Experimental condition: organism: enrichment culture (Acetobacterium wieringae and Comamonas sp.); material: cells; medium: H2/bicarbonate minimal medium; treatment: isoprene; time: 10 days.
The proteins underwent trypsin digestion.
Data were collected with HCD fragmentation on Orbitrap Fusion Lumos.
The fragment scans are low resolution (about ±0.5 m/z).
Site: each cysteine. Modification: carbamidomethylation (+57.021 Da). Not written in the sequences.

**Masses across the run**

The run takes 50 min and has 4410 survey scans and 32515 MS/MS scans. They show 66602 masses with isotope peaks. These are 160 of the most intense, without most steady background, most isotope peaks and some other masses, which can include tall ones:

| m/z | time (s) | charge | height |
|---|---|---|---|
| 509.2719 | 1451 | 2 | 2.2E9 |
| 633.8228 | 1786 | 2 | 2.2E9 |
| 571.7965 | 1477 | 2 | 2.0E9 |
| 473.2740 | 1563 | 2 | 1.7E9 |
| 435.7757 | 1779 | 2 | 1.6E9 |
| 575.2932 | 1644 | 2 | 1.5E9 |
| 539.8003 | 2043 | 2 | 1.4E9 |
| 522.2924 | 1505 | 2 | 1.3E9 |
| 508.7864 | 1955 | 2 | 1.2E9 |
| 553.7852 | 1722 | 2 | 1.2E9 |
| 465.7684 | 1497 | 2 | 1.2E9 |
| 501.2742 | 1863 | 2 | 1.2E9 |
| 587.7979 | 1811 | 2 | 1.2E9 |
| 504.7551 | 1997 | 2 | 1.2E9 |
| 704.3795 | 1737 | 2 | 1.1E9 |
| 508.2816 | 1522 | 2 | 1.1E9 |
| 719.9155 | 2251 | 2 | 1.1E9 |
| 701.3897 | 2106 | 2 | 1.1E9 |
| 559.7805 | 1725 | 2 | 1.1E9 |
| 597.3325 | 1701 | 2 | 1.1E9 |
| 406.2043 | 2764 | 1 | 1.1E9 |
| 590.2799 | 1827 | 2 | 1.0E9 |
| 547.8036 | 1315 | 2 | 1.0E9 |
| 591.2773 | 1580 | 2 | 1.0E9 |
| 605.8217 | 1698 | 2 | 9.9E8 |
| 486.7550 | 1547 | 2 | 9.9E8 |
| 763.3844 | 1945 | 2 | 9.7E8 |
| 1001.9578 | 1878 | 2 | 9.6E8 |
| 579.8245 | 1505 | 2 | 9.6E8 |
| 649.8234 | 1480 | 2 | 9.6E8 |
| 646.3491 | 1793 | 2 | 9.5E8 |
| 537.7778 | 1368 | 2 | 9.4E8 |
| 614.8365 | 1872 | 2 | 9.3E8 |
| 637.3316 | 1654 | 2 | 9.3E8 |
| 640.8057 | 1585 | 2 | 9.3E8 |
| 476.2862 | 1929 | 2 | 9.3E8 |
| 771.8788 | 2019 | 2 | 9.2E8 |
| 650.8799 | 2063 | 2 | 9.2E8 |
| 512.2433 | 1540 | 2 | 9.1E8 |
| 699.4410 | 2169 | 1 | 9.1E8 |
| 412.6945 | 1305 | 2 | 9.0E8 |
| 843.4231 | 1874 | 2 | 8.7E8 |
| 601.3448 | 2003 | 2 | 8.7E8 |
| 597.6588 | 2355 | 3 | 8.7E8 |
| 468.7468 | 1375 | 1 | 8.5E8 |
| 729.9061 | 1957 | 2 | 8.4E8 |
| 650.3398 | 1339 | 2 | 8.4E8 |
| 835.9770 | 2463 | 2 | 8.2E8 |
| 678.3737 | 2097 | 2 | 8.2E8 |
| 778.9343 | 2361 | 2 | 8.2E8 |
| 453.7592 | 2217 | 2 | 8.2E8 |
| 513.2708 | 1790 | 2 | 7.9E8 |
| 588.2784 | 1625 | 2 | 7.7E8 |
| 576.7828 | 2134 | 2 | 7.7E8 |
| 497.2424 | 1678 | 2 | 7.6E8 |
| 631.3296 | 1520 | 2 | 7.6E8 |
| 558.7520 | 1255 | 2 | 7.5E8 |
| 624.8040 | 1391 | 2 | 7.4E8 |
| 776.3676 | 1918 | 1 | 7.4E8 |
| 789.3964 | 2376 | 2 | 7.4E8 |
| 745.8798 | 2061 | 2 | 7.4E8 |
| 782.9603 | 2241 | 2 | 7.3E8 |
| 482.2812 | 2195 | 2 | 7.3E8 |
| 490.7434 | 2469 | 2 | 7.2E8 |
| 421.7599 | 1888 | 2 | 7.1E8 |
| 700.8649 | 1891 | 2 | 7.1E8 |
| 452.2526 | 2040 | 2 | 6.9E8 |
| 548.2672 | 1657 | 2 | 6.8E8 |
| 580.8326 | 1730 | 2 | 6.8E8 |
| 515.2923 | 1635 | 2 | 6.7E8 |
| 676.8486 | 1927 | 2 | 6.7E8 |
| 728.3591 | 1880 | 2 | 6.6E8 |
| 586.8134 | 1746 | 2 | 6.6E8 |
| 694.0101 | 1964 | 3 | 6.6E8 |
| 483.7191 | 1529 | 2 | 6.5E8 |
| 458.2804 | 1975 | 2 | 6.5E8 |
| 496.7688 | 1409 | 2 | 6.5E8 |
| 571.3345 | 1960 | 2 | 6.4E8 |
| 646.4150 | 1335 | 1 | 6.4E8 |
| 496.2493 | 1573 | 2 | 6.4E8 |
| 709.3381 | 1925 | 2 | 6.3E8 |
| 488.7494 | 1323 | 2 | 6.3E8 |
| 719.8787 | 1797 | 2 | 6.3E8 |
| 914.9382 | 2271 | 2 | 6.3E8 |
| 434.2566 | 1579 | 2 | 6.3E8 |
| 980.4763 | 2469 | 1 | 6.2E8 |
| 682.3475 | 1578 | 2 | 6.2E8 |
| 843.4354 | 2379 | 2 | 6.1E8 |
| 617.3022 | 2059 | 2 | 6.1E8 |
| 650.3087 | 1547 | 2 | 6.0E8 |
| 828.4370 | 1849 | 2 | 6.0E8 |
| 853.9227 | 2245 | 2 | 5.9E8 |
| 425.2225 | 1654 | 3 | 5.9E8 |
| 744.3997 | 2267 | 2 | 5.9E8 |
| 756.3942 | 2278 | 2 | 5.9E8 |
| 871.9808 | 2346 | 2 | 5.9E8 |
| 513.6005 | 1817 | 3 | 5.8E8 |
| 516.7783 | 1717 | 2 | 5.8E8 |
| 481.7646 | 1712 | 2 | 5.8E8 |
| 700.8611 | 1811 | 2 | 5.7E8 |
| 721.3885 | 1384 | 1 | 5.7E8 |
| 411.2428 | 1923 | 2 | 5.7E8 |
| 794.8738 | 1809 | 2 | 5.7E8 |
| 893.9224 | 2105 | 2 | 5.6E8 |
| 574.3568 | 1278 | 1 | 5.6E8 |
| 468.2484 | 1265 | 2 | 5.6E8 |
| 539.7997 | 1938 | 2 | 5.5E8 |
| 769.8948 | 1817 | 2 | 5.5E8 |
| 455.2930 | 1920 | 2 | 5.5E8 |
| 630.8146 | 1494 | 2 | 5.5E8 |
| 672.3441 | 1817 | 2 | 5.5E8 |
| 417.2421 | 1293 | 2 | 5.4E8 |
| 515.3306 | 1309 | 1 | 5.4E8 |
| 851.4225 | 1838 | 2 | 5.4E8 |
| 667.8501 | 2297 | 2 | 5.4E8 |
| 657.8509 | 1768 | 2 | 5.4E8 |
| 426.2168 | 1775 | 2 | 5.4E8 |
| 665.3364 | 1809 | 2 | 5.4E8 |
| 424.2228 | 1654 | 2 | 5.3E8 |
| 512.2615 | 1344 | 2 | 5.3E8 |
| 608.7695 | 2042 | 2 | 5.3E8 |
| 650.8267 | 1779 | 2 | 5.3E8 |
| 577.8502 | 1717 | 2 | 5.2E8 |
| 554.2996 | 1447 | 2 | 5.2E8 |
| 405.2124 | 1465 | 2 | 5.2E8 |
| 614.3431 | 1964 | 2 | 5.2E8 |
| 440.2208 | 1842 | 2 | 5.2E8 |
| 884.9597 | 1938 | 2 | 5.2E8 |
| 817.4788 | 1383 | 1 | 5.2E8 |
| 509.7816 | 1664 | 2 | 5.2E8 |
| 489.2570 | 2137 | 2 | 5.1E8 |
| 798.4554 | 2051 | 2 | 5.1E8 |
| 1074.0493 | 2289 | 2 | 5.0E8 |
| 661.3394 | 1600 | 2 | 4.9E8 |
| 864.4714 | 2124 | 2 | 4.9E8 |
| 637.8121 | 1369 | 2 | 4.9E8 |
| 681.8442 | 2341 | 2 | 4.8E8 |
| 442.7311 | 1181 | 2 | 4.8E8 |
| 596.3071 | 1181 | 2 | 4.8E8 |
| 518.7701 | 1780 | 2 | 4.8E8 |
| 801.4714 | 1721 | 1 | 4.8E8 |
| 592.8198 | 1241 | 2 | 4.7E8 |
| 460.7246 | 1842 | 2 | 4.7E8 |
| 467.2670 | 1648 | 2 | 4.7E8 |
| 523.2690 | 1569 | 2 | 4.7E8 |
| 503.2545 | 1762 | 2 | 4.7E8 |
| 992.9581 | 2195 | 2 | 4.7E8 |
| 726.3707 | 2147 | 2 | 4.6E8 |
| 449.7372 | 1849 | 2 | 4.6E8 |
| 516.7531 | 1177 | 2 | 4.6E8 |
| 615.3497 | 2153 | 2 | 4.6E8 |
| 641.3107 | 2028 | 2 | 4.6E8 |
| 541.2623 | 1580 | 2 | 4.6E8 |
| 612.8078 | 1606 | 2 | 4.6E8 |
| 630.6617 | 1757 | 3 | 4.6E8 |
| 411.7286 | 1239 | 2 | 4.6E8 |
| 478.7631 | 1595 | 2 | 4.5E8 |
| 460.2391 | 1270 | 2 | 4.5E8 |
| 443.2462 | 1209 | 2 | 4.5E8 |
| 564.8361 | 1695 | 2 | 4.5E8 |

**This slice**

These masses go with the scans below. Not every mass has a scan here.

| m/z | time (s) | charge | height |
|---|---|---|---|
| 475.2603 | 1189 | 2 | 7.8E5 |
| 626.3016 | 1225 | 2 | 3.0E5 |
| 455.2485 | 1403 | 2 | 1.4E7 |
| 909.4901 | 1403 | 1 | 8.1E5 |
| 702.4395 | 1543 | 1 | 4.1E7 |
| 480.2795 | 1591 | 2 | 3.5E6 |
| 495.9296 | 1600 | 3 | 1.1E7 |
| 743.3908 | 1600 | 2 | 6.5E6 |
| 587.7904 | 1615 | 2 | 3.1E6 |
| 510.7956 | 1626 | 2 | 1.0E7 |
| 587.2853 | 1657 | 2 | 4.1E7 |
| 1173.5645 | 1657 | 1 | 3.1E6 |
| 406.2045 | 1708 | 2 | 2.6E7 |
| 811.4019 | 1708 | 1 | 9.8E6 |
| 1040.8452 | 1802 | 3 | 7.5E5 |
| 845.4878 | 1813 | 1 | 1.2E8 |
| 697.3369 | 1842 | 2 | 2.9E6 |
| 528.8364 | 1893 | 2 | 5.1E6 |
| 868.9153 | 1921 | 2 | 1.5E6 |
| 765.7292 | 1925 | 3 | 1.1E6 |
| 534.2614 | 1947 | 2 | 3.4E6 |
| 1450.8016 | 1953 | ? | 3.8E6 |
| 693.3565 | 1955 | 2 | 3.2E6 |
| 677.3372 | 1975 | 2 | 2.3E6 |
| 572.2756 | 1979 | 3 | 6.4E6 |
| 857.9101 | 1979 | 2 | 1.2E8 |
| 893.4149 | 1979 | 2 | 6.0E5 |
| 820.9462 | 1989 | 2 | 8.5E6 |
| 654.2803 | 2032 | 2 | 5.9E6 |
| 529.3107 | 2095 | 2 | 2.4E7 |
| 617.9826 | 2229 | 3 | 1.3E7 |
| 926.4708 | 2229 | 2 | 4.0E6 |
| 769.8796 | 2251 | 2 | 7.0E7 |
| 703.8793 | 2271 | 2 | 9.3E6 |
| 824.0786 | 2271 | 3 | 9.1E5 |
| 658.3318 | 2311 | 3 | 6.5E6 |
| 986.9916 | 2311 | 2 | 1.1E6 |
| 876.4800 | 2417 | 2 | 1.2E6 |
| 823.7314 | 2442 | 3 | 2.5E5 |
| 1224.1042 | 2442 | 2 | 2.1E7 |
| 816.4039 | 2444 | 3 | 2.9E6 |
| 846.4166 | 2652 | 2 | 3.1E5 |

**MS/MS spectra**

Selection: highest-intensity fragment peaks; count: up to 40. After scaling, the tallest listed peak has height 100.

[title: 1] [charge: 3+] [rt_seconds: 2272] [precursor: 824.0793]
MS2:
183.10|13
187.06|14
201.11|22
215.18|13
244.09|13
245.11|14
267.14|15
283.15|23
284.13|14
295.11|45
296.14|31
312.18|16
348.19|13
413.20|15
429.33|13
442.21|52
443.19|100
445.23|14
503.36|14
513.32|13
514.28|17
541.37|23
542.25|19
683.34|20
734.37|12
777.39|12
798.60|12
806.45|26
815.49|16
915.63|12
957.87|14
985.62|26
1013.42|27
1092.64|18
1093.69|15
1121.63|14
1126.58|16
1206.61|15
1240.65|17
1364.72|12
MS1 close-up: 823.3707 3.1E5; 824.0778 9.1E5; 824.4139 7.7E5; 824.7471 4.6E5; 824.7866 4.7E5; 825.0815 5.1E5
ID: VTDELAFGVANLNLSQDEIEHR [90%]
Matched peaks: y2-NH3 = 295.11, y8 = 1013.42, b2 = 201.11, y5 = 683.34, y10 = 1240.65, y2 = 312.18, y9 = 1126.58, b8-H2O = 815.49, b4 = 445.23, b2-H2O = 183.10, y12^2 = 734.37

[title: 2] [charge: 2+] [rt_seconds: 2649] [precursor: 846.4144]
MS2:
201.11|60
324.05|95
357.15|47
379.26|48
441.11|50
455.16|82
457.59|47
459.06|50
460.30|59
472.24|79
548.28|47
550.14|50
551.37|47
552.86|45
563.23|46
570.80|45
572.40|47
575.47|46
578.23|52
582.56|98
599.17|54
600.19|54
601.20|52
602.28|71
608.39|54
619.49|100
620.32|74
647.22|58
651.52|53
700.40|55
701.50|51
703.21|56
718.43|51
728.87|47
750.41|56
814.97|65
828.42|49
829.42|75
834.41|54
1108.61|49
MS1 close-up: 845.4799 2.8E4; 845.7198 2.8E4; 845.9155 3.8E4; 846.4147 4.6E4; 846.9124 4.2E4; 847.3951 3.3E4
ID: DINELQ[Deamidated]DIMPEVFK [45%]
Matched peaks: y5 = 619.49, b4 = 472.24, b7 = 829.42, a2 = 201.11, y6 = 750.41

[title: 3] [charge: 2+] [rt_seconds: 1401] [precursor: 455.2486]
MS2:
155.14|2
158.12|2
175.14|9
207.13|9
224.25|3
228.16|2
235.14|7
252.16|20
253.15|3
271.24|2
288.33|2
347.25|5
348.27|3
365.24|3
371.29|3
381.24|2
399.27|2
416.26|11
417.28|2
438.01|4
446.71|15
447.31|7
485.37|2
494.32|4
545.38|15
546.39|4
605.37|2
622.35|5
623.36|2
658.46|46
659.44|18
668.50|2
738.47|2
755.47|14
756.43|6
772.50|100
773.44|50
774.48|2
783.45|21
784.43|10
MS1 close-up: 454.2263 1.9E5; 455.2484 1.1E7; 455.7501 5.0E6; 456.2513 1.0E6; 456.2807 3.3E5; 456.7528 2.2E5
ID: HNLEQIR [99%]
Matched peaks: y6 = 772.50, y6 isotope = 773.44, y5 = 658.46, b2 = 252.16, y5 isotope = 659.44, y4 = 545.38, y6-NH3 = 755.47, y3 = 416.26, y1 = 175.14, b2-NH3 = 235.14, y6-NH3 isotope = 756.43, b5 = 622.35, b3-H2O = 347.25, y4 isotope = 546.39, b4 = 494.32, b3 = 365.24, a2 = 224.25, y3 isotope = 417.28, y2-NH3 = 271.24, y2 = 288.33, b5 isotope = 623.36, y3-NH3 = 399.27, y1-NH3 = 158.12, b5-NH3 = 605.37

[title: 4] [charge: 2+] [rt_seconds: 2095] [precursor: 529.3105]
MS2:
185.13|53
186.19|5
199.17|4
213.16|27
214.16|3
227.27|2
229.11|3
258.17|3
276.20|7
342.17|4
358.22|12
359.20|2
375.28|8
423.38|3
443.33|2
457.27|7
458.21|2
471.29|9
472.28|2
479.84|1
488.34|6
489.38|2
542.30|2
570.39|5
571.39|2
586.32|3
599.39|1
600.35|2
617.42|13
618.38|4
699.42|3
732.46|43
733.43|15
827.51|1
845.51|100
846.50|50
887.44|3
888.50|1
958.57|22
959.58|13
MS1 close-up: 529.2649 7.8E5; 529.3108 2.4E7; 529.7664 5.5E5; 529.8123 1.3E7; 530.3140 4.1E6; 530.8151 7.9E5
ID: VLIDELVEK [99%]
Matched peaks: y7 = 845.51, a2 = 185.13, y7 isotope = 846.50, y6 = 732.46, b2 = 213.16, y8 = 958.57, y6 isotope = 733.43, y5 = 617.42, y8 isotope = 959.58, y3-NH3 = 358.22, y4-NH3 = 471.29, y3 = 375.28, y2 = 276.20, y4 = 488.34, b5 = 570.39, y5 isotope = 618.38, y2-H2O = 258.17, y4-NH3 isotope = 472.28, y3-NH3 isotope = 359.20, b5 isotope = 571.39, y4 isotope = 489.38, y5-H2O = 599.39, y7-H2O = 827.51

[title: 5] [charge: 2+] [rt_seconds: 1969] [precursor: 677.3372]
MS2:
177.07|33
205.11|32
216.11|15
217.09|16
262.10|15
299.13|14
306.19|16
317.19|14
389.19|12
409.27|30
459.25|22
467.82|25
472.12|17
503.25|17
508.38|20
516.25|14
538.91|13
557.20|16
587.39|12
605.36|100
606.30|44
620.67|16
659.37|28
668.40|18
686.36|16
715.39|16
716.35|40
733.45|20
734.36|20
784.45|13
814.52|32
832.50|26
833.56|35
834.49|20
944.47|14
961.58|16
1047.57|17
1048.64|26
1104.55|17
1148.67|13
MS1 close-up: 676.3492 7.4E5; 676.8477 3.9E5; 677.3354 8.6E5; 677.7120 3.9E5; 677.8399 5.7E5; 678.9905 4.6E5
ID: GFTSQVQ[Deamidated]PVFDK [60%]; or GFTSQ[Deamidated]VQPVFDK [30%]
Positional isomers that this scan does not fully resolve.
Matched peaks, taking the likeliest candidate: y5 = 605.36, y5 isotope = 606.30, y7 = 833.56, a2 = 177.07, b2 = 205.11, y3 = 409.27, y9 = 1048.64, y6 = 734.36, y7 isotope = 834.49, y4 = 508.38, precursor-H2O^2 = 668.40, b5-H2O = 503.25, b3 = 306.19, y8 = 961.58, y2 = 262.10, y5-H2O = 587.39

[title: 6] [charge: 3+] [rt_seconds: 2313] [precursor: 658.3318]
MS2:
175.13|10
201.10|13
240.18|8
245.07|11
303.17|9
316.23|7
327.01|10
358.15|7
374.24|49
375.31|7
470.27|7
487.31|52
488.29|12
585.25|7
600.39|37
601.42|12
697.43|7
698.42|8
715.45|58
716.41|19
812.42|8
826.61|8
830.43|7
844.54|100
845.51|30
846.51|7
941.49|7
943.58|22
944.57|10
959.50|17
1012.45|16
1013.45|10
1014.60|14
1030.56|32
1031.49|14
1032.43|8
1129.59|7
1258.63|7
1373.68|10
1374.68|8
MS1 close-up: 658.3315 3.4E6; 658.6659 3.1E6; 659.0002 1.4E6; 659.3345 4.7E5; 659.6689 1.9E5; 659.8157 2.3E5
ID: EKETNLDEAVEDLIAQR [99%]
Matched peaks: y7 = 844.54, y6 or b6 = 715.45, y4 = 487.31, y3 = 374.24, y5 = 600.39, b9 = 1030.56, y7 isotope = 845.51, y8 = 943.58, b8 = 959.50, b9-H2O = 1012.45, b9 isotope = 1031.49, y9 = 1014.60, y5 isotope = 601.42, b4^2 = 245.07, y1 = 175.13, b12 = 1373.68, b9-H2O isotope = 1013.45, y8 isotope = 944.57, y2 = 303.17, b7-H2O = 812.42, b12 isotope = 1374.68, b2-H2O = 240.18, y3 isotope = 375.31, b8-H2O = 941.49, b10 = 1129.59, b7 = 830.43, b5-NH3 = 585.25

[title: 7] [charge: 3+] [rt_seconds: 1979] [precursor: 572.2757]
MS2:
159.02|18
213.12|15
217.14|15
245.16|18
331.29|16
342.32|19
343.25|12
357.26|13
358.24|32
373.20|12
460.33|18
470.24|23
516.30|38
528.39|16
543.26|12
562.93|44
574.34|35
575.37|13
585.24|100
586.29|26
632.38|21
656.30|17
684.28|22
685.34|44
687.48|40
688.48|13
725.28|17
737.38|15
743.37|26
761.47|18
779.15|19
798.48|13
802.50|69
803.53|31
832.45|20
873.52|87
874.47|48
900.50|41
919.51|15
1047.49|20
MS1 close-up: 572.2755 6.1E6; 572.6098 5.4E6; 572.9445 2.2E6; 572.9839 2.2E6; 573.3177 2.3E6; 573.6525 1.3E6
ID: GTPDEQDVADLNELAK [99%]
Matched peaks: y8 = 873.52, y7 = 802.50, y8 isotope = 874.47, y6 = 687.48, y5 = 574.34, y7 isotope = 803.53, b7 = 743.37, y14^2 = 779.15, b2 = 159.02, y4 = 460.33, b7-H2O = 725.28, y3 = 331.29, y6 isotope = 688.48, y5 isotope = 575.37

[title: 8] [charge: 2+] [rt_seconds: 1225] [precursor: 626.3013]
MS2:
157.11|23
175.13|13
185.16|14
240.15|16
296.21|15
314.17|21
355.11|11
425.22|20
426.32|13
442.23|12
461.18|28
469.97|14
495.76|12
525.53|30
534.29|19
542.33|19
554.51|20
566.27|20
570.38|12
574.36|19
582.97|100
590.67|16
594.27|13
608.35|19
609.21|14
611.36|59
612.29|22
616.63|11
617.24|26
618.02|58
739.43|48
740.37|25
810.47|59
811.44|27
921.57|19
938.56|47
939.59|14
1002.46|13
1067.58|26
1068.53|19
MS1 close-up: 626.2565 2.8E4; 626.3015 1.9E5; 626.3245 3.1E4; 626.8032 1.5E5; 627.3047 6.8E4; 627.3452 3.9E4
ID: SPEQAKGESYR [99%]
Matched peaks: y10^2 = 582.97, y5 = 611.36, y7 = 810.47, y6 = 739.43, y8 = 938.56, y7 isotope = 811.44, precursor-H2O^2 = 617.24, y9 = 1067.58, y6 isotope = 740.37, a2 = 157.11, y5 isotope = 612.29, b3 = 314.17, y3 or b4-NH3 = 425.22, y9^2 = 534.29, y9 isotope = 1068.53, b3-H2O = 296.21, y8 isotope = 939.59, b2 = 185.16, y8^2 = 469.97, y5-NH3 = 594.27, y1 = 175.13, b4 = 442.23

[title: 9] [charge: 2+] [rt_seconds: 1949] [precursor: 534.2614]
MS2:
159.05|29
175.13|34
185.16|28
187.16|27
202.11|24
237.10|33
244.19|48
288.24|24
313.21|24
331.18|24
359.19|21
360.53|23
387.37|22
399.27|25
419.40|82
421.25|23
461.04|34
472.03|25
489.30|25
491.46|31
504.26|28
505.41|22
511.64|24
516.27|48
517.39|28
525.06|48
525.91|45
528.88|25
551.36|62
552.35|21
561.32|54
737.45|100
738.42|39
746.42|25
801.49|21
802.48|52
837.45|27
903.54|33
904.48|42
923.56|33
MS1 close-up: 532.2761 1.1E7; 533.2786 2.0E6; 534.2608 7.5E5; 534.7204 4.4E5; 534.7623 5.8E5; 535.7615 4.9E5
ID: SGGEWGAYLK [70%]
Matched peaks: y6 = 737.45, y5 = 551.36, precursor-H2O^2 = 525.06, y6 isotope = 738.42, y8 = 923.56, b9-H2O = 903.54, W immonium = 159.05, a5 = 489.30, b3 = 202.11, b4 = 331.18, b4-H2O = 313.21, y5 isotope = 552.35

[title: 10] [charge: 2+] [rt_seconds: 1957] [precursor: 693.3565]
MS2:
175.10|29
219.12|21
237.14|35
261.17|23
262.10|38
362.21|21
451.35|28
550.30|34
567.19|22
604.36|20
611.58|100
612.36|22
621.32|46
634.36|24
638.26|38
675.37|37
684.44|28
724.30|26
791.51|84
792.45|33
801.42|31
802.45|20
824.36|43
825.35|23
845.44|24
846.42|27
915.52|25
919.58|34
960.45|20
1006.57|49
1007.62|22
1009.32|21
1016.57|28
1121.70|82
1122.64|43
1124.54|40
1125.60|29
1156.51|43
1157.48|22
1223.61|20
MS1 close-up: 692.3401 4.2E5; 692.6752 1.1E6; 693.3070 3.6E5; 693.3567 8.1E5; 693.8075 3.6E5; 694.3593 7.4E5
ID: YTDSQVAAVYLR [99%]
Matched peaks: y7 = 791.51, y10 = 1121.70, y9 = 1006.57, y5 = 621.32, y10 isotope = 1122.64, y6-NH3 = 675.37, a2 = 237.14, y8 = 919.58, y4 = 550.30, y7 isotope = 792.45, y1 = 175.10, precursor-H2O^2 = 684.44, y3 = 451.35, y9 isotope = 1007.62, a5 = 567.19, b3-H2O = 362.21, y5-NH3 = 604.36

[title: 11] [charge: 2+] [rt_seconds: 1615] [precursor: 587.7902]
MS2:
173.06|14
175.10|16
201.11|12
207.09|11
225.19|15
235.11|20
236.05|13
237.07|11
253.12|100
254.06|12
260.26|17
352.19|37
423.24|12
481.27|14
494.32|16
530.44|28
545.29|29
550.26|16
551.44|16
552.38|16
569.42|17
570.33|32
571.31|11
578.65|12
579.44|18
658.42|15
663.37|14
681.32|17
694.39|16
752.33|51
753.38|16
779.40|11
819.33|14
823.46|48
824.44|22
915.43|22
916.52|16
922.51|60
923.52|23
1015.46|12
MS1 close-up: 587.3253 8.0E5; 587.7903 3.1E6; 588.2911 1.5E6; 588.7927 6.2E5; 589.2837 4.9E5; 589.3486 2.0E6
ID: DHVEAEAYIK [99%]
Matched peaks: b2 = 253.12, y8 = 922.51, b7 = 752.33, y7 = 823.46, b3 = 352.19, y9^2 = 530.44, y8 isotope = 923.52, b8 = 915.43, y7 isotope = 824.44, b2-H2O = 235.11, b6 = 681.32, y2 = 260.26, y6 = 694.39, y4 = 494.32, b7 isotope = 753.38, b8 isotope = 916.52, a2 = 225.19, b6-H2O = 663.37, b4 = 481.27, y3 = 423.24

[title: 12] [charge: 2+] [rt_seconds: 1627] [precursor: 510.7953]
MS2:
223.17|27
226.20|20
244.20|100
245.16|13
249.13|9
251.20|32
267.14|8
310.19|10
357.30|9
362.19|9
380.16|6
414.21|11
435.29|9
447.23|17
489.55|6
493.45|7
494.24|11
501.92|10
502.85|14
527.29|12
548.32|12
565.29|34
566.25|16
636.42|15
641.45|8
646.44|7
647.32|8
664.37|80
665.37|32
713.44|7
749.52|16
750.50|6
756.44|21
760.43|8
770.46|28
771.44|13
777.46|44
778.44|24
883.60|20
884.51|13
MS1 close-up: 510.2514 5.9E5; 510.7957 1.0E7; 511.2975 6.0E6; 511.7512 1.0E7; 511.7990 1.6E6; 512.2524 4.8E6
ID: HLEANVLPK [99%]
Matched peaks: y2 = 244.20, b6 = 664.37, b7 = 777.46, b5 = 565.29, b2 = 251.20, b6 isotope = 665.37, y7 = 770.46, a2 = 223.17, b7 isotope = 778.44, y8 = 883.60, y2-H2O = 226.20, b5 isotope = 566.25, a6 = 636.42, y8 isotope = 884.51, y7 isotope = 771.44, b5-NH3 = 548.32, precursor-H2O^2 = 501.92, b3-H2O = 362.19, y3 = 357.30, b7-NH3 = 760.43, y6 = 641.45, b6-NH3 = 647.32, b6-H2O = 646.44, b3 = 380.16

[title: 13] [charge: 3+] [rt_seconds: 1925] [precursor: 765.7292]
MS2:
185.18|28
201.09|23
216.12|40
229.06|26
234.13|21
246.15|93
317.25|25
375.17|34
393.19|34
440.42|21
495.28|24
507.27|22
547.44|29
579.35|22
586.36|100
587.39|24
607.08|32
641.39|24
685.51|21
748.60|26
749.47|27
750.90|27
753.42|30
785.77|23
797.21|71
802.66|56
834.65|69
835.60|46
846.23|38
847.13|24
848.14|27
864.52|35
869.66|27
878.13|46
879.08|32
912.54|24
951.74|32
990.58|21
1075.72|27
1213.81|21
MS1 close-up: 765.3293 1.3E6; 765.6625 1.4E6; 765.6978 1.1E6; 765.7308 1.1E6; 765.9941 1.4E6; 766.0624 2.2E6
ID: TNTGNNTPAVIHYQVVPGDGLK [99%]
Matched peaks: y6 = 586.36, y15^2 = 797.21, b2 = 216.12, y11^2 = 607.08, y10 = 1075.72, y14^2 = 748.60, y3 or b3 = 317.25, y6 isotope = 587.39, y9 = 912.54, y18^3 = 641.39, y7 = 685.51

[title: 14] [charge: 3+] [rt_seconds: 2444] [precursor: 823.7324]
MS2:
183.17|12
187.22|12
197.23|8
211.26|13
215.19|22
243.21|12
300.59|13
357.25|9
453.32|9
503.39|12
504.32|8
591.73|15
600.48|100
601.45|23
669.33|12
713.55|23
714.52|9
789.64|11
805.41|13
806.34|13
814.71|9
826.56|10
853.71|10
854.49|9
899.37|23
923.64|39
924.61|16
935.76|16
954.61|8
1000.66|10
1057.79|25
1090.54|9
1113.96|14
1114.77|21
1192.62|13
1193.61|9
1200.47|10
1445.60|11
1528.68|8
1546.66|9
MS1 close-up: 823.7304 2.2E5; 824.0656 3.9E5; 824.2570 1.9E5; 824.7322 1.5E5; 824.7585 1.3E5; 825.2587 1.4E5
ID: ELLDEYEFPGDDTPIIPGSALR, carrying a sodium ion in place of a proton (+21.982 Da) at an undetermined site [90%]
Matched peaks: y6 = 600.48, y9 = 923.64, y19^2 = 1057.79, y6 isotope = 601.45, y7 = 713.55, a2 = 215.19, y17^2 or b16^2 = 935.76, y9 isotope = 924.61, y20^2 = 1113.96, b2 = 243.21, y5 = 503.39, y15^2 = 789.64, b12 = 1445.60, y8 = 826.56, b13 = 1546.66, y7^2 = 357.25, b4-H2O = 453.32, y7 isotope = 714.52, b13-H2O = 1528.68

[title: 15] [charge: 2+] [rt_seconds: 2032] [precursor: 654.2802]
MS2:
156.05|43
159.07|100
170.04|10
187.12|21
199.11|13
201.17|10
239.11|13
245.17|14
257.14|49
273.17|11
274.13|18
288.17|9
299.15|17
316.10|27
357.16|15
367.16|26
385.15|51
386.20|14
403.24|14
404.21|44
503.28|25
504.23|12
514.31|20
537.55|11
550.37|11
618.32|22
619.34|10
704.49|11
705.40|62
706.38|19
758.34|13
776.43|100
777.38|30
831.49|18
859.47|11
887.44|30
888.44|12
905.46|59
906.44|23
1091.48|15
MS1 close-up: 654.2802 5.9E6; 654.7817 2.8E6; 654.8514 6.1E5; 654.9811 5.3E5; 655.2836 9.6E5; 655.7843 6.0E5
ID: ESWEASDVFTH [99%]
Matched peaks: W immonium = 159.07, y7 = 776.43, y6 = 705.40, y8 = 905.46, b3-H2O = 385.15, y2 = 257.14, y3 = 404.21, y1 = 156.05, y7 isotope = 777.38, y4 = 503.28, y8 isotope = 906.44, y5 = 618.32, b4-H2O = 514.31, y6 isotope = 706.38, y9 = 1091.48, b3 = 403.24, y7-H2O = 758.34, b2-H2O = 199.11, y2-H2O = 239.11, y5 isotope = 619.34

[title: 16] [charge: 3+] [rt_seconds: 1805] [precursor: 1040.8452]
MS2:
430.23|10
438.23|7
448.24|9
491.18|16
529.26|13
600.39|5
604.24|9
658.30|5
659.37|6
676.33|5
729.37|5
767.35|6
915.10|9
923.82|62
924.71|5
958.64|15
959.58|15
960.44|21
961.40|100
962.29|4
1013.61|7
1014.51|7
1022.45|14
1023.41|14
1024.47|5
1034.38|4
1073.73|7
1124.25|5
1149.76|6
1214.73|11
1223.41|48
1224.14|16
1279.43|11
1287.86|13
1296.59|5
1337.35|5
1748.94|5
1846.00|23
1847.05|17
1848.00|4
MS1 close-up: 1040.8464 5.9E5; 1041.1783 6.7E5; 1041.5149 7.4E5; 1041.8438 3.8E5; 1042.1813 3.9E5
ID: MTNTVEPTTTQAPPNQLFHSHNLANASAK [90%]
Matched peaks: y17^2 = 923.82, y23^2 = 1223.41, y17 = 1846.00, y17 isotope = 1847.05, b22^2 = 1224.14, b9-NH3 or y18^2 = 958.64, y19^2 = 1023.41, y24^2 = 1287.86, b5-H2O = 529.26, b4-H2O = 430.23, b4 = 448.24, y20^2 = 1073.73, y11 = 1149.76, b6-NH3 = 659.37, b6-H2O = 658.30, y21^2 = 1124.25, y25^2 = 1337.35, y12 = 1296.59, y16 = 1748.94, b6 = 676.33

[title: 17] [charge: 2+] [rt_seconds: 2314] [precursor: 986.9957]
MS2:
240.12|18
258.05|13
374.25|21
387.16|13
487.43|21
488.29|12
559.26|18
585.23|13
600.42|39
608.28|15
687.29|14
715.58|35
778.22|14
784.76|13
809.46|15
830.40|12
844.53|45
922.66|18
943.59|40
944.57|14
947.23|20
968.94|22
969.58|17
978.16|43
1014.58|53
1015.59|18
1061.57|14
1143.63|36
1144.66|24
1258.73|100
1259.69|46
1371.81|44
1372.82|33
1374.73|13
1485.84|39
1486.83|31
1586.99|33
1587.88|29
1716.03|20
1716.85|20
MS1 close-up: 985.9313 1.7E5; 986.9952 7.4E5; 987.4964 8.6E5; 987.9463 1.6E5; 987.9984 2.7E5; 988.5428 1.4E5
Same neutral mass as scan 6, in a different charge state and at about the same time. Shared peaks include scan 6's b7, y3, y4, y5, y7, y8 and y9.
ID: EKETNLDEAVEDLIAQR [99%]
Matched peaks: y11 = 1258.73, y9 = 1014.58, y11 isotope = 1259.69, y7 = 844.53, y12 = 1371.81, precursor-H2O^2 = 978.16, y8 = 943.59, y5 = 600.42, y13 = 1485.84, y10 = 1143.63, y6 or b6 = 715.58, y12 isotope = 1372.82, y14 = 1586.99, y14 isotope = 1587.88, y10 isotope = 1144.66, y3 = 374.25, y4 = 487.43, y15 = 1716.03, y15 isotope = 1716.85, y9 isotope = 1015.59, b2-H2O = 240.12, y16^2 = 922.66, a6 or b12^2 = 687.29, y8 isotope = 944.57, b5-NH3 = 585.23, b3 = 387.16, b2 = 258.05, b7 = 830.40

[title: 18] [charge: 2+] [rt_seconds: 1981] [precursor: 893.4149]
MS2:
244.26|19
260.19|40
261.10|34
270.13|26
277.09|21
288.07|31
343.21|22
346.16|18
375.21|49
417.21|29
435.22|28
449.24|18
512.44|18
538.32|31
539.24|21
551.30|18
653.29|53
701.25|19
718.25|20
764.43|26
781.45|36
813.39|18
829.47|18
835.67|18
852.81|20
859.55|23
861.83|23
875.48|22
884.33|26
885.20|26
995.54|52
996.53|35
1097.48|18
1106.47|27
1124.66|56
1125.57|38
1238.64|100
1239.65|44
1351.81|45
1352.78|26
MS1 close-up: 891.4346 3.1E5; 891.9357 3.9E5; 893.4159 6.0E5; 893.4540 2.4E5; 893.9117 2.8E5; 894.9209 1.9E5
ID: ASEM[Oxidation]LNETLQDYDLK [99%]
Matched peaks: y10 = 1238.64, y9 = 1124.66, y5 = 653.29, y8 = 995.54, y3 = 375.21, y11 = 1351.81, y10 isotope = 1239.65, y2 or a3 = 260.19, y9 isotope = 1125.57, y6 = 781.45, y8 isotope = 996.53, y4 = 538.32, b3 = 288.07, b4-H2O = 417.21, b4 = 435.22, precursor-NH3^2 = 885.20, precursor-H2O^2 = 884.33, b3-H2O = 270.13, y11 isotope = 1352.78, y6-NH3 = 764.43

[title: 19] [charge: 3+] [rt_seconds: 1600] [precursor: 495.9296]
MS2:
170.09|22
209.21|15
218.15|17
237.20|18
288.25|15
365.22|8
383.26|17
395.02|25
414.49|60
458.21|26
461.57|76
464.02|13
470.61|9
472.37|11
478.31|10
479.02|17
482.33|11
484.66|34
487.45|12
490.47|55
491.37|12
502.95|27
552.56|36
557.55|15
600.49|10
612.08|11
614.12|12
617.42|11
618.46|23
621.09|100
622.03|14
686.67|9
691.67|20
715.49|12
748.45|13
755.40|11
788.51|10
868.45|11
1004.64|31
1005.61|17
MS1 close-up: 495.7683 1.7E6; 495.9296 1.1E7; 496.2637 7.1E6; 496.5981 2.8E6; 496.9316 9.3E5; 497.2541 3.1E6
ID: NMHVSEGLKETLK [99%]
Matched peaks: y11^2 = 621.09, y11^3 = 414.49, y4 = 490.47, y10^2 = 552.56, y9 = 1004.64, y9^2 = 502.95, y12^3 = 458.21, y7^2 = 395.02, y5 = 618.46, b3 = 383.26, y9 isotope = 1005.61, a2 = 218.15, b11^2 = 614.12, y4 isotope = 491.37, y4-H2O = 472.37, b4 = 482.33, b7 = 755.40, b8 = 868.45, y11-H2O^2 = 612.08, y7 = 788.51, y5-H2O = 600.49, y12^2 = 686.67, b3-H2O = 365.22

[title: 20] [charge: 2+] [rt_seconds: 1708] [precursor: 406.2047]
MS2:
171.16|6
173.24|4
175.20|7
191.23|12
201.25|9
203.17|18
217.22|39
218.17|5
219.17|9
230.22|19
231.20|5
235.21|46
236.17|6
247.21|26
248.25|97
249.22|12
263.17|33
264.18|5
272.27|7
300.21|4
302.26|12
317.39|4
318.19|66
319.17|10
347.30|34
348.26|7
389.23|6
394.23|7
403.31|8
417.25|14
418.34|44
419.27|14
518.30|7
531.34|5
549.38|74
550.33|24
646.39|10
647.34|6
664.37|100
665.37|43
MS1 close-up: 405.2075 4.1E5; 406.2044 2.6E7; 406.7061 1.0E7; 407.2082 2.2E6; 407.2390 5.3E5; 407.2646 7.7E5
ID: FDMAVTK [99%]
Matched peaks: y6 = 664.37, y2 = 248.25, y5 = 549.38, a2 = 235.21, y4 = 418.34, y3 = 347.30, b2 = 263.17, y5 isotope = 550.33, y2-H2O = 230.22, y4 isotope = 419.27, y6-H2O = 646.39, b3 = 394.23, y5-H2O = 531.34

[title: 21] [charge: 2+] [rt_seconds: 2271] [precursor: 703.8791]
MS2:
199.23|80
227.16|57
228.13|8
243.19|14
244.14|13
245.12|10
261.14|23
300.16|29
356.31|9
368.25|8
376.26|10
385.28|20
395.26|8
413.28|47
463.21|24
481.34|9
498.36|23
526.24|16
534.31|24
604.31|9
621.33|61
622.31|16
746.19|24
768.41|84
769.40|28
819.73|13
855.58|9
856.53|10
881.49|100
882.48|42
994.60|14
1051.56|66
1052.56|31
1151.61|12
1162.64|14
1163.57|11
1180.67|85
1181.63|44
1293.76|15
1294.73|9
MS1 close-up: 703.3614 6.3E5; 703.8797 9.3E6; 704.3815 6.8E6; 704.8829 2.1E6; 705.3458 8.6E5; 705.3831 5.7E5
ID: ILEGILFSASDNK [99%]
Matched peaks: y8 = 881.49, y11 = 1180.67, y7 = 768.41, a2 = 199.23, y10 = 1051.56, y6 = 621.33, b2 = 227.16, b4 = 413.28, y11 isotope = 1181.63, y8 isotope = 882.48, y10 isotope = 1052.56, y7 isotope = 769.40, y4 = 463.21, y5 = 534.31, a5 = 498.36, y2 = 261.14, a4 = 385.28, b5 or y10^2 = 526.24, y6 isotope = 622.31, y12 = 1293.76, y11-H2O = 1162.64, y2-H2O = 243.19, y9 = 994.60, y3 = 376.26, y6-NH3 = 604.31, b8-H2O = 855.58, y12 isotope = 1294.73, b3 = 356.31, b4-H2O = 395.26

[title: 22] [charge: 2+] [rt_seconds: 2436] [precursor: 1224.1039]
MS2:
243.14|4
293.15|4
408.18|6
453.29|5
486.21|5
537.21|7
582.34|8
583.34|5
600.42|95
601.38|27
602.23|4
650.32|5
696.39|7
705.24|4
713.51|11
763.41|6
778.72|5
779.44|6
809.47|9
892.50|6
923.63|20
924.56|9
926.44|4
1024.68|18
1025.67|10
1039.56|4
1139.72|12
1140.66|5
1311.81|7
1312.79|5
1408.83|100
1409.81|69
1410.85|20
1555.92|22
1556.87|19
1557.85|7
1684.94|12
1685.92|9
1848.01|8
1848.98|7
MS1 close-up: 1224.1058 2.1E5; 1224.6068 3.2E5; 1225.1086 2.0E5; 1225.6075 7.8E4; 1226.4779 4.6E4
Compared with scan 14, the neutral mass is about 21.98 Da lighter. Recurring here: that scan's b2, y7 and y9. Shifted by that mass, divided by the ion's charge: scan 14's y15^2 to 778.72.
ID: ELLDEYEFPGDDTPIIPGSALR [99%]
Matched peaks: y14 = 1408.83, y6 or b5 = 600.42, y14 isotope = 1409.81, y15 = 1555.92, y9 = 923.63, y15 isotope = 1556.87, y10 = 1024.68, y16 = 1684.94, y11 = 1139.72, y7 = 713.51, y10 isotope = 1025.67, y16 isotope = 1685.92, y8-NH3 = 809.47, b5-H2O = 582.34, y13 = 1311.81, b6 = 763.41, b7 = 892.50, b4-H2O = 453.29, y5-NH3 = 486.21, y11 isotope = 1140.66, y15^2 = 778.72, y13 isotope = 1312.79, b8 = 1039.56, b2 = 243.14, y14^2 = 705.24

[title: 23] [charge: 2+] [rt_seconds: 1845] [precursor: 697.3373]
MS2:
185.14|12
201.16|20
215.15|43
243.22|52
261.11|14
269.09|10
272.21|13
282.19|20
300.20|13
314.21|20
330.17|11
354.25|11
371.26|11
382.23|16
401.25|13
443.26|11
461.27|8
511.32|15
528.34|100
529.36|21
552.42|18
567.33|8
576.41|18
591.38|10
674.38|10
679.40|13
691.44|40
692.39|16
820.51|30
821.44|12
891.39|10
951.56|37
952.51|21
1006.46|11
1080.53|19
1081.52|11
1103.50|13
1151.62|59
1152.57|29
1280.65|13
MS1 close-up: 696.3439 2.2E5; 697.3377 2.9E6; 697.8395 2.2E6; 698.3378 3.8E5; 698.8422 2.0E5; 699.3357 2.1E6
ID: IEAEMEYPGNIK [99%]
Matched peaks: y5 = 528.34, y10 = 1151.62, b2 = 243.22, a2 = 215.15, y6 = 691.44, y8 = 951.56, y7 = 820.51, y10 isotope = 1152.57, y8 isotope = 952.51, y5 isotope = 529.36, b3 = 314.21, y9 = 1080.53, y10^2 = 576.41, y6 isotope = 692.39, y5-NH3 = 511.32, y11 = 1280.65, y7 isotope = 821.44, y9 isotope = 1081.52, b4 = 443.26, y6-NH3 = 674.38, y10-H2O^2 = 567.33

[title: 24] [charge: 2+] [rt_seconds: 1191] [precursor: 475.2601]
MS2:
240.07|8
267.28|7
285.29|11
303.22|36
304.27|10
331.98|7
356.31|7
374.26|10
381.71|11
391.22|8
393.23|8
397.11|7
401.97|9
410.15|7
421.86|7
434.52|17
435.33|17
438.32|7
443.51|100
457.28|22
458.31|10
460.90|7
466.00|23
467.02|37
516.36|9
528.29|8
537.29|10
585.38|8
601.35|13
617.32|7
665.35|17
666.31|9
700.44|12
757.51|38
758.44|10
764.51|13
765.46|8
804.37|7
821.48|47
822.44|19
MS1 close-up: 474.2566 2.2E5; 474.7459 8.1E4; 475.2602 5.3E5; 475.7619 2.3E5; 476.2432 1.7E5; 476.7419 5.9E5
ID: KGVGAVM[Oxidation]GSK [99%]
Matched peaks: y9 = 821.48, y9 isotope = 822.44, y7 = 665.35, y8 = 764.51, b3 = 285.29, y5 = 537.29, y7 isotope = 666.31, y8 isotope = 765.46, y4 = 438.32, y9-NH3 = 804.37, b3-H2O = 267.28

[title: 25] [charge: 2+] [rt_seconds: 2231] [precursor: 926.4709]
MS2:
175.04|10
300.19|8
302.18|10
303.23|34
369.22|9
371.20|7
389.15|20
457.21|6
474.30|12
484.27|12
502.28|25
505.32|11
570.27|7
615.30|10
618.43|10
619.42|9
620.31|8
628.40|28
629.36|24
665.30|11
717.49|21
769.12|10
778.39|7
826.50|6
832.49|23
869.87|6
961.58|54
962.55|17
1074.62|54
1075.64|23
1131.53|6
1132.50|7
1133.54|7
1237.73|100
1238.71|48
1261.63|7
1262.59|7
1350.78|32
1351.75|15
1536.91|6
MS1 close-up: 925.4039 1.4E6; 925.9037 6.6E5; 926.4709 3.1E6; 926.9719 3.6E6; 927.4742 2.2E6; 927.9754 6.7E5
ID: ISDGEIYIEDVLSDKR [99%]
Matched peaks: y10 = 1237.73, y9 = 1074.62, y8 = 961.58, y10 isotope = 1238.71, y2 = 303.23, y11 = 1350.78, b5 = 502.28, y9 isotope = 1075.64, y7 = 832.49, y6 = 717.49, y8 isotope = 962.55, y11 isotope = 1351.75, b5-H2O = 484.27, a5 = 474.30, y4 = 505.32, y5 = 618.43, y1 = 175.04, b6 = 615.30, y13^2 = 769.12, b7 = 778.39, y13 = 1536.91, y14^2 = 826.50, y15^2 = 869.87

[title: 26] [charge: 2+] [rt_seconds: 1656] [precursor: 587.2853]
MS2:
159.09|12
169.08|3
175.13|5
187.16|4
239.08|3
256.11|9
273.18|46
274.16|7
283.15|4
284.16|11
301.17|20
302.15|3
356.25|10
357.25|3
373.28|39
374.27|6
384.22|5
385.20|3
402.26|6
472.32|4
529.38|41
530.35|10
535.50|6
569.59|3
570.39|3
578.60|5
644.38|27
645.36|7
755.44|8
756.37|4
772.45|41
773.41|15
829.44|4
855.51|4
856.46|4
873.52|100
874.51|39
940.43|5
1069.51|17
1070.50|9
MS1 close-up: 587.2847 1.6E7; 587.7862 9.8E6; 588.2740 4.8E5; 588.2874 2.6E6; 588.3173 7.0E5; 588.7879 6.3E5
ID: NWTQDGVPTR [99%]
Matched peaks: y8 = 873.52, a2 = 273.18, y7 = 772.45, y5 = 529.38, y8 isotope = 874.51, y3 = 373.28, y6 = 644.38, b2 = 301.17, y7 isotope = 773.41, W immonium = 159.09, b2-NH3 = 284.16, y3-NH3 = 356.25, y7-NH3 = 755.44, b5 = 645.36, b3 = 402.26, y1 = 175.13, b3-H2O = 384.22, y8-H2O = 855.51, b2-H2O = 283.15, y7-NH3 isotope = 756.37, y4 = 472.32, y3-NH3 isotope = 357.25

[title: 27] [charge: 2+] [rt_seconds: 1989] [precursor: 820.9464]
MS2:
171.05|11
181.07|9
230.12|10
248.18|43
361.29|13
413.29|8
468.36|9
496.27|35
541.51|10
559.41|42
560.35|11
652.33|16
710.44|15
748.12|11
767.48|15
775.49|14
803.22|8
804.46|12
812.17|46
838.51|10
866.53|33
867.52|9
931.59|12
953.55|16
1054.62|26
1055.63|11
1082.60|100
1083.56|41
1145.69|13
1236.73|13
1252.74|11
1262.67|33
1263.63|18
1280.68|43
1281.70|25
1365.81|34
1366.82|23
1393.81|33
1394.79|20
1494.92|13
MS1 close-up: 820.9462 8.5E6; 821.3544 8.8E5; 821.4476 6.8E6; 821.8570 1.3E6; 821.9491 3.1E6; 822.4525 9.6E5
ID: [Gln->pyro-Glu]-QRIDTLGVSEPTITK [99%]
Matched peaks: b10 = 1082.60, precursor-H2O^2 = 812.17, y2 = 248.18, b12 = 1280.68, y5 = 559.41, b10 isotope = 1083.56, b4 = 496.27, a13 = 1365.81, b8 = 866.53, b12-H2O = 1262.67, b13 = 1393.81, a10 = 1054.62, b12 isotope = 1281.70, b13 isotope = 1394.79, b9 = 953.55, b7 = 767.48, b6 = 710.44, y7 = 775.49, y11 = 1145.69, y3 = 361.29, b14 = 1494.92, y9 = 931.59, y5 isotope = 560.35, a12 = 1252.74, b14^2 = 748.12, y2-H2O = 230.12, a8 = 838.51, a4 or b9-H2O^2 = 468.36, b8 isotope = 867.52

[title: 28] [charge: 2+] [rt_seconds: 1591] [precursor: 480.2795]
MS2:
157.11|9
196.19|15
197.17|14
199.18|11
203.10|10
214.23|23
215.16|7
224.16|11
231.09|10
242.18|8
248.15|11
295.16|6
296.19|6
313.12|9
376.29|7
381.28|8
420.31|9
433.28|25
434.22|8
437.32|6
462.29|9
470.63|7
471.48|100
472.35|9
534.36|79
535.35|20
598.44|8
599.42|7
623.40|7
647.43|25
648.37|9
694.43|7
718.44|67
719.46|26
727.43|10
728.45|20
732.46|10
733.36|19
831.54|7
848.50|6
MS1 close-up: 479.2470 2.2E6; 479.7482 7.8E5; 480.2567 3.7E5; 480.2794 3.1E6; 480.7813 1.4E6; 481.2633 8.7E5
ID: QLAITGGATK [99%]
Matched peaks: precursor-H2O^2 = 471.48, y6 = 534.36, y8 = 718.44, y8 isotope = 719.46, y7 = 647.43, y5 = 433.28, a2 = 214.23, y6 isotope = 535.35, b2-H2O = 224.16, y2 = 248.15, y2-NH3 = 231.09, b3 = 313.12, y7 isotope = 648.37, b2 = 242.18, y5 isotope = 434.22, y4 = 376.29, b8-H2O = 694.43, b7-H2O = 623.40, y9 = 831.54, b3-NH3 = 296.19, b3-H2O = 295.16

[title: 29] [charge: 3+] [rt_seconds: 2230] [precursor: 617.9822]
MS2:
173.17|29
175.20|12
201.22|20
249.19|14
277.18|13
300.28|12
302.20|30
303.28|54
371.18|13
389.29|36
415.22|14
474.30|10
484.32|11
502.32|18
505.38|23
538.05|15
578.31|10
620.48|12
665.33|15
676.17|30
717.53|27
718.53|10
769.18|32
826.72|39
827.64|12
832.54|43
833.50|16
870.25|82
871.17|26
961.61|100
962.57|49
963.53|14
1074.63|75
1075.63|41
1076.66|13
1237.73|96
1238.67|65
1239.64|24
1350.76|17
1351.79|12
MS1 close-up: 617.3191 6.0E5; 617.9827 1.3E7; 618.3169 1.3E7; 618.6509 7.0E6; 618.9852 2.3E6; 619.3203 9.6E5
The same neutral mass as scan 25, in a different charge state and at about the same time. The peaks in common include that scan's y7, y8, y9, y10, y11, y13^2, y14^2 and y15^2.
ID: ISDGEIYIEDVLSDKR [99%]
Matched peaks: y8 = 961.61, y10 = 1237.73, y15^2 = 870.25, y9 = 1074.63, y10 isotope = 1238.67, y2 = 303.28, y8 isotope = 962.57, y7 = 832.54, y9 isotope = 1075.63, y14^2 = 826.72, y13^2 = 769.18, y11^2 = 676.17, a2 = 173.17, y6 = 717.53, y4 = 505.38, b2 = 201.22, b5 = 502.32, y11 = 1350.76, y7 isotope = 833.50, y9^2 = 538.05, b12-H2O^2 = 665.33, y11 isotope = 1351.79, y1 = 175.20, b5-H2O = 484.32, a5 = 474.30, y6 isotope = 718.53

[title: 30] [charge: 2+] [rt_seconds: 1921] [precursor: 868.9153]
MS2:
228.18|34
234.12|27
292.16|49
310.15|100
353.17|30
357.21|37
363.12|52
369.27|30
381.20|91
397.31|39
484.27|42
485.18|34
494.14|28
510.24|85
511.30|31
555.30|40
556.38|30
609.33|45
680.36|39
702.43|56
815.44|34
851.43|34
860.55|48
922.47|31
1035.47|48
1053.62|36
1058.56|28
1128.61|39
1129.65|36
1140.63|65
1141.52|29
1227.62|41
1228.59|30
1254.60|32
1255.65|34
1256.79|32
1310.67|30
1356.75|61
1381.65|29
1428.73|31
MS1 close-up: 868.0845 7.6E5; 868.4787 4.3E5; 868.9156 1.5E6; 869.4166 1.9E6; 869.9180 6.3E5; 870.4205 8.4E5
ID: GDHAEVANQLFASYSK [99%]
Matched peaks: b3 = 310.15, b4 = 381.20, b5 = 510.24, y12 = 1356.75, y6 = 702.43, b4-H2O = 363.12, b3-H2O = 292.16, b10 = 1035.47, b6 = 609.33, y4 = 484.27, y11 = 1227.62, y5 = 555.30, y3 = 397.31, b7 = 680.36, y10 = 1128.61, y7 = 815.44, b9 = 922.47, b5 isotope = 511.30, y11 isotope = 1228.59, a4 = 353.17, y2 = 234.12

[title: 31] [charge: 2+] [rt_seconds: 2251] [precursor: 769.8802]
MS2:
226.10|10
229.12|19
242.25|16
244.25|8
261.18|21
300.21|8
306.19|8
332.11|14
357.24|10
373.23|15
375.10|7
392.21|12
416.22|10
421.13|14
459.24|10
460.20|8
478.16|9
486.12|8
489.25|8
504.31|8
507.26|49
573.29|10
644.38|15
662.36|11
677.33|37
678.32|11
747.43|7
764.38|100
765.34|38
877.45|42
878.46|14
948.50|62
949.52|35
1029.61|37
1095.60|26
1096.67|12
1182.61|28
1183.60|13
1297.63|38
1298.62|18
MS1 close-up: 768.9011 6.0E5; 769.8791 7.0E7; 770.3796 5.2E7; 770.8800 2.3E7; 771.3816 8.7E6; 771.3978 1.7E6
ID: GALDSFAISGIDMNK [99%]
Matched peaks: y7 = 764.38, y9 = 948.50, y4 = 507.26, y8 = 877.45, y12 = 1297.63, y7 isotope = 765.34, y6 = 677.33, y9 isotope = 949.52, y11 = 1182.61, y10 = 1095.60, y2 = 261.18, y12 isotope = 1298.62, b3 = 242.25, b7-H2O = 644.38, y8 isotope = 878.46, y11 isotope = 1183.60, y3 = 392.21, y10 isotope = 1096.67, y6 isotope = 678.32, b7 = 662.36, b6-H2O = 573.29, b4 = 357.24, a5 = 416.22, y4-H2O = 489.25, y2-NH3 = 244.25, y3-NH3 = 375.10

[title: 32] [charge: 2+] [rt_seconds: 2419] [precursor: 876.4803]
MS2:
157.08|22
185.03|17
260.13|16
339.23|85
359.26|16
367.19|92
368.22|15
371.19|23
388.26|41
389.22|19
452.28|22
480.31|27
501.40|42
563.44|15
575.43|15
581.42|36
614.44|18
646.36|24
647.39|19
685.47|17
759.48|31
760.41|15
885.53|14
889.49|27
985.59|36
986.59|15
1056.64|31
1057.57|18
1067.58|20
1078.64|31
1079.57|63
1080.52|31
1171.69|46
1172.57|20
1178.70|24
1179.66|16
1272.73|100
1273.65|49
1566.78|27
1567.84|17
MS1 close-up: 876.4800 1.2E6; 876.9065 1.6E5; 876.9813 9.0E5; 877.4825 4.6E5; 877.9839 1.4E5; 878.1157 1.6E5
ID: [Gln->pyro-Glu]-QGVVITDAGNEALIQLK [99%]
Matched peaks: y12 = 1272.73, b4 = 367.19, a4 = 339.23, y12 isotope = 1273.65, y11 = 1171.69, y4 = 501.40, y3 = 388.26, b6 = 581.42, y9 = 985.59, y10 = 1056.64, b5 = 480.31, y3-NH3 = 371.19, a5 = 452.28, b11 = 1067.58, y11 isotope = 1172.57, y10 isotope = 1057.57, y5 = 614.44, y6 = 685.47, y2 = 260.13, b6-H2O = 563.44, y9 isotope = 986.59, b4 isotope = 368.22

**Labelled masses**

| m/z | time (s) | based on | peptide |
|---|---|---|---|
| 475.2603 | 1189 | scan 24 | KGVGAVM[Oxidation]GSK |
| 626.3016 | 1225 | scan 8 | SPEQAKGESYR |
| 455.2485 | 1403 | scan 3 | HNLEQIR |
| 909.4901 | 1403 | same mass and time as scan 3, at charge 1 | HNLEQIR |
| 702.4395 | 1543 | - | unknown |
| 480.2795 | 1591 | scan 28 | QLAITGGATK |
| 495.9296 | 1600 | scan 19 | NMHVSEGLKETLK |
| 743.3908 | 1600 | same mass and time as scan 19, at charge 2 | NMHVSEGLKETLK |
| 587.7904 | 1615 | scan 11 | DHVEAEAYIK |
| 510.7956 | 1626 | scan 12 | HLEANVLPK |
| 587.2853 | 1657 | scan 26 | NWTQDGVPTR |
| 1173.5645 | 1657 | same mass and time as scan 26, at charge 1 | NWTQDGVPTR |
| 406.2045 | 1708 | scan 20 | FDMAVTK |
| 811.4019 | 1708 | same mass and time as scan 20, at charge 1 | FDMAVTK |
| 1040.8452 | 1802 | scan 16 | MTNTVEPTTTQAPPNQLFHSHNLANASAK |
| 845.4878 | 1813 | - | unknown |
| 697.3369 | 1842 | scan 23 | IEAEMEYPGNIK |
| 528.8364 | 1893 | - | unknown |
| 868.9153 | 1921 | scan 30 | GDHAEVANQLFASYSK |
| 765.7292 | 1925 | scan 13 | TNTGNNTPAVIHYQVVPGDGLK |
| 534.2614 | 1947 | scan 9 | SGGEWGAYLK (uncertain) |
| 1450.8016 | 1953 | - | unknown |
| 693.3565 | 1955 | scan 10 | YTDSQVAAVYLR |
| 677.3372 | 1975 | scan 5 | GFTSQVQ[Deamidated]PVFDK (site uncertain) |
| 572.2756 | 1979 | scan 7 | GTPDEQDVADLNELAK |
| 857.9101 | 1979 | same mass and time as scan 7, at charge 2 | GTPDEQDVADLNELAK |
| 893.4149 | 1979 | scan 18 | ASEM[Oxidation]LNETLQDYDLK |
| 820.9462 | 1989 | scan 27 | [Gln->pyro-Glu]-QRIDTLGVSEPTITK |
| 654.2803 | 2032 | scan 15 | ESWEASDVFTH |
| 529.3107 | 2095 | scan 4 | VLIDELVEK |
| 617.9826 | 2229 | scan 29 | ISDGEIYIEDVLSDKR |
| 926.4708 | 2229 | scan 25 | ISDGEIYIEDVLSDKR |
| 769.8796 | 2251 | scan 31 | GALDSFAISGIDMNK |
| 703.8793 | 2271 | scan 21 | ILEGILFSASDNK |
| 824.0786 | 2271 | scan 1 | VTDELAFGVANLNLSQDEIEHR |
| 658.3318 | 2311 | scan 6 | EKETNLDEAVEDLIAQR |
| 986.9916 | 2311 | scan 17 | EKETNLDEAVEDLIAQR |
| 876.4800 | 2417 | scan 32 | [Gln->pyro-Glu]-QGVVITDAGNEALIQLK |
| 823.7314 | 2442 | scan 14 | ELLDEYEFPGDDTPIIPGSALR with a sodium ion in place of a proton (+21.982 Da); the site is not settled |
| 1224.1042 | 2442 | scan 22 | ELLDEYEFPGDDTPIIPGSALR |
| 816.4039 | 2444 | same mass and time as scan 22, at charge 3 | ELLDEYEFPGDDTPIIPGSALR |
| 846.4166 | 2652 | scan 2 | DINELQ[Deamidated]DIMPEVFK (only a guess) |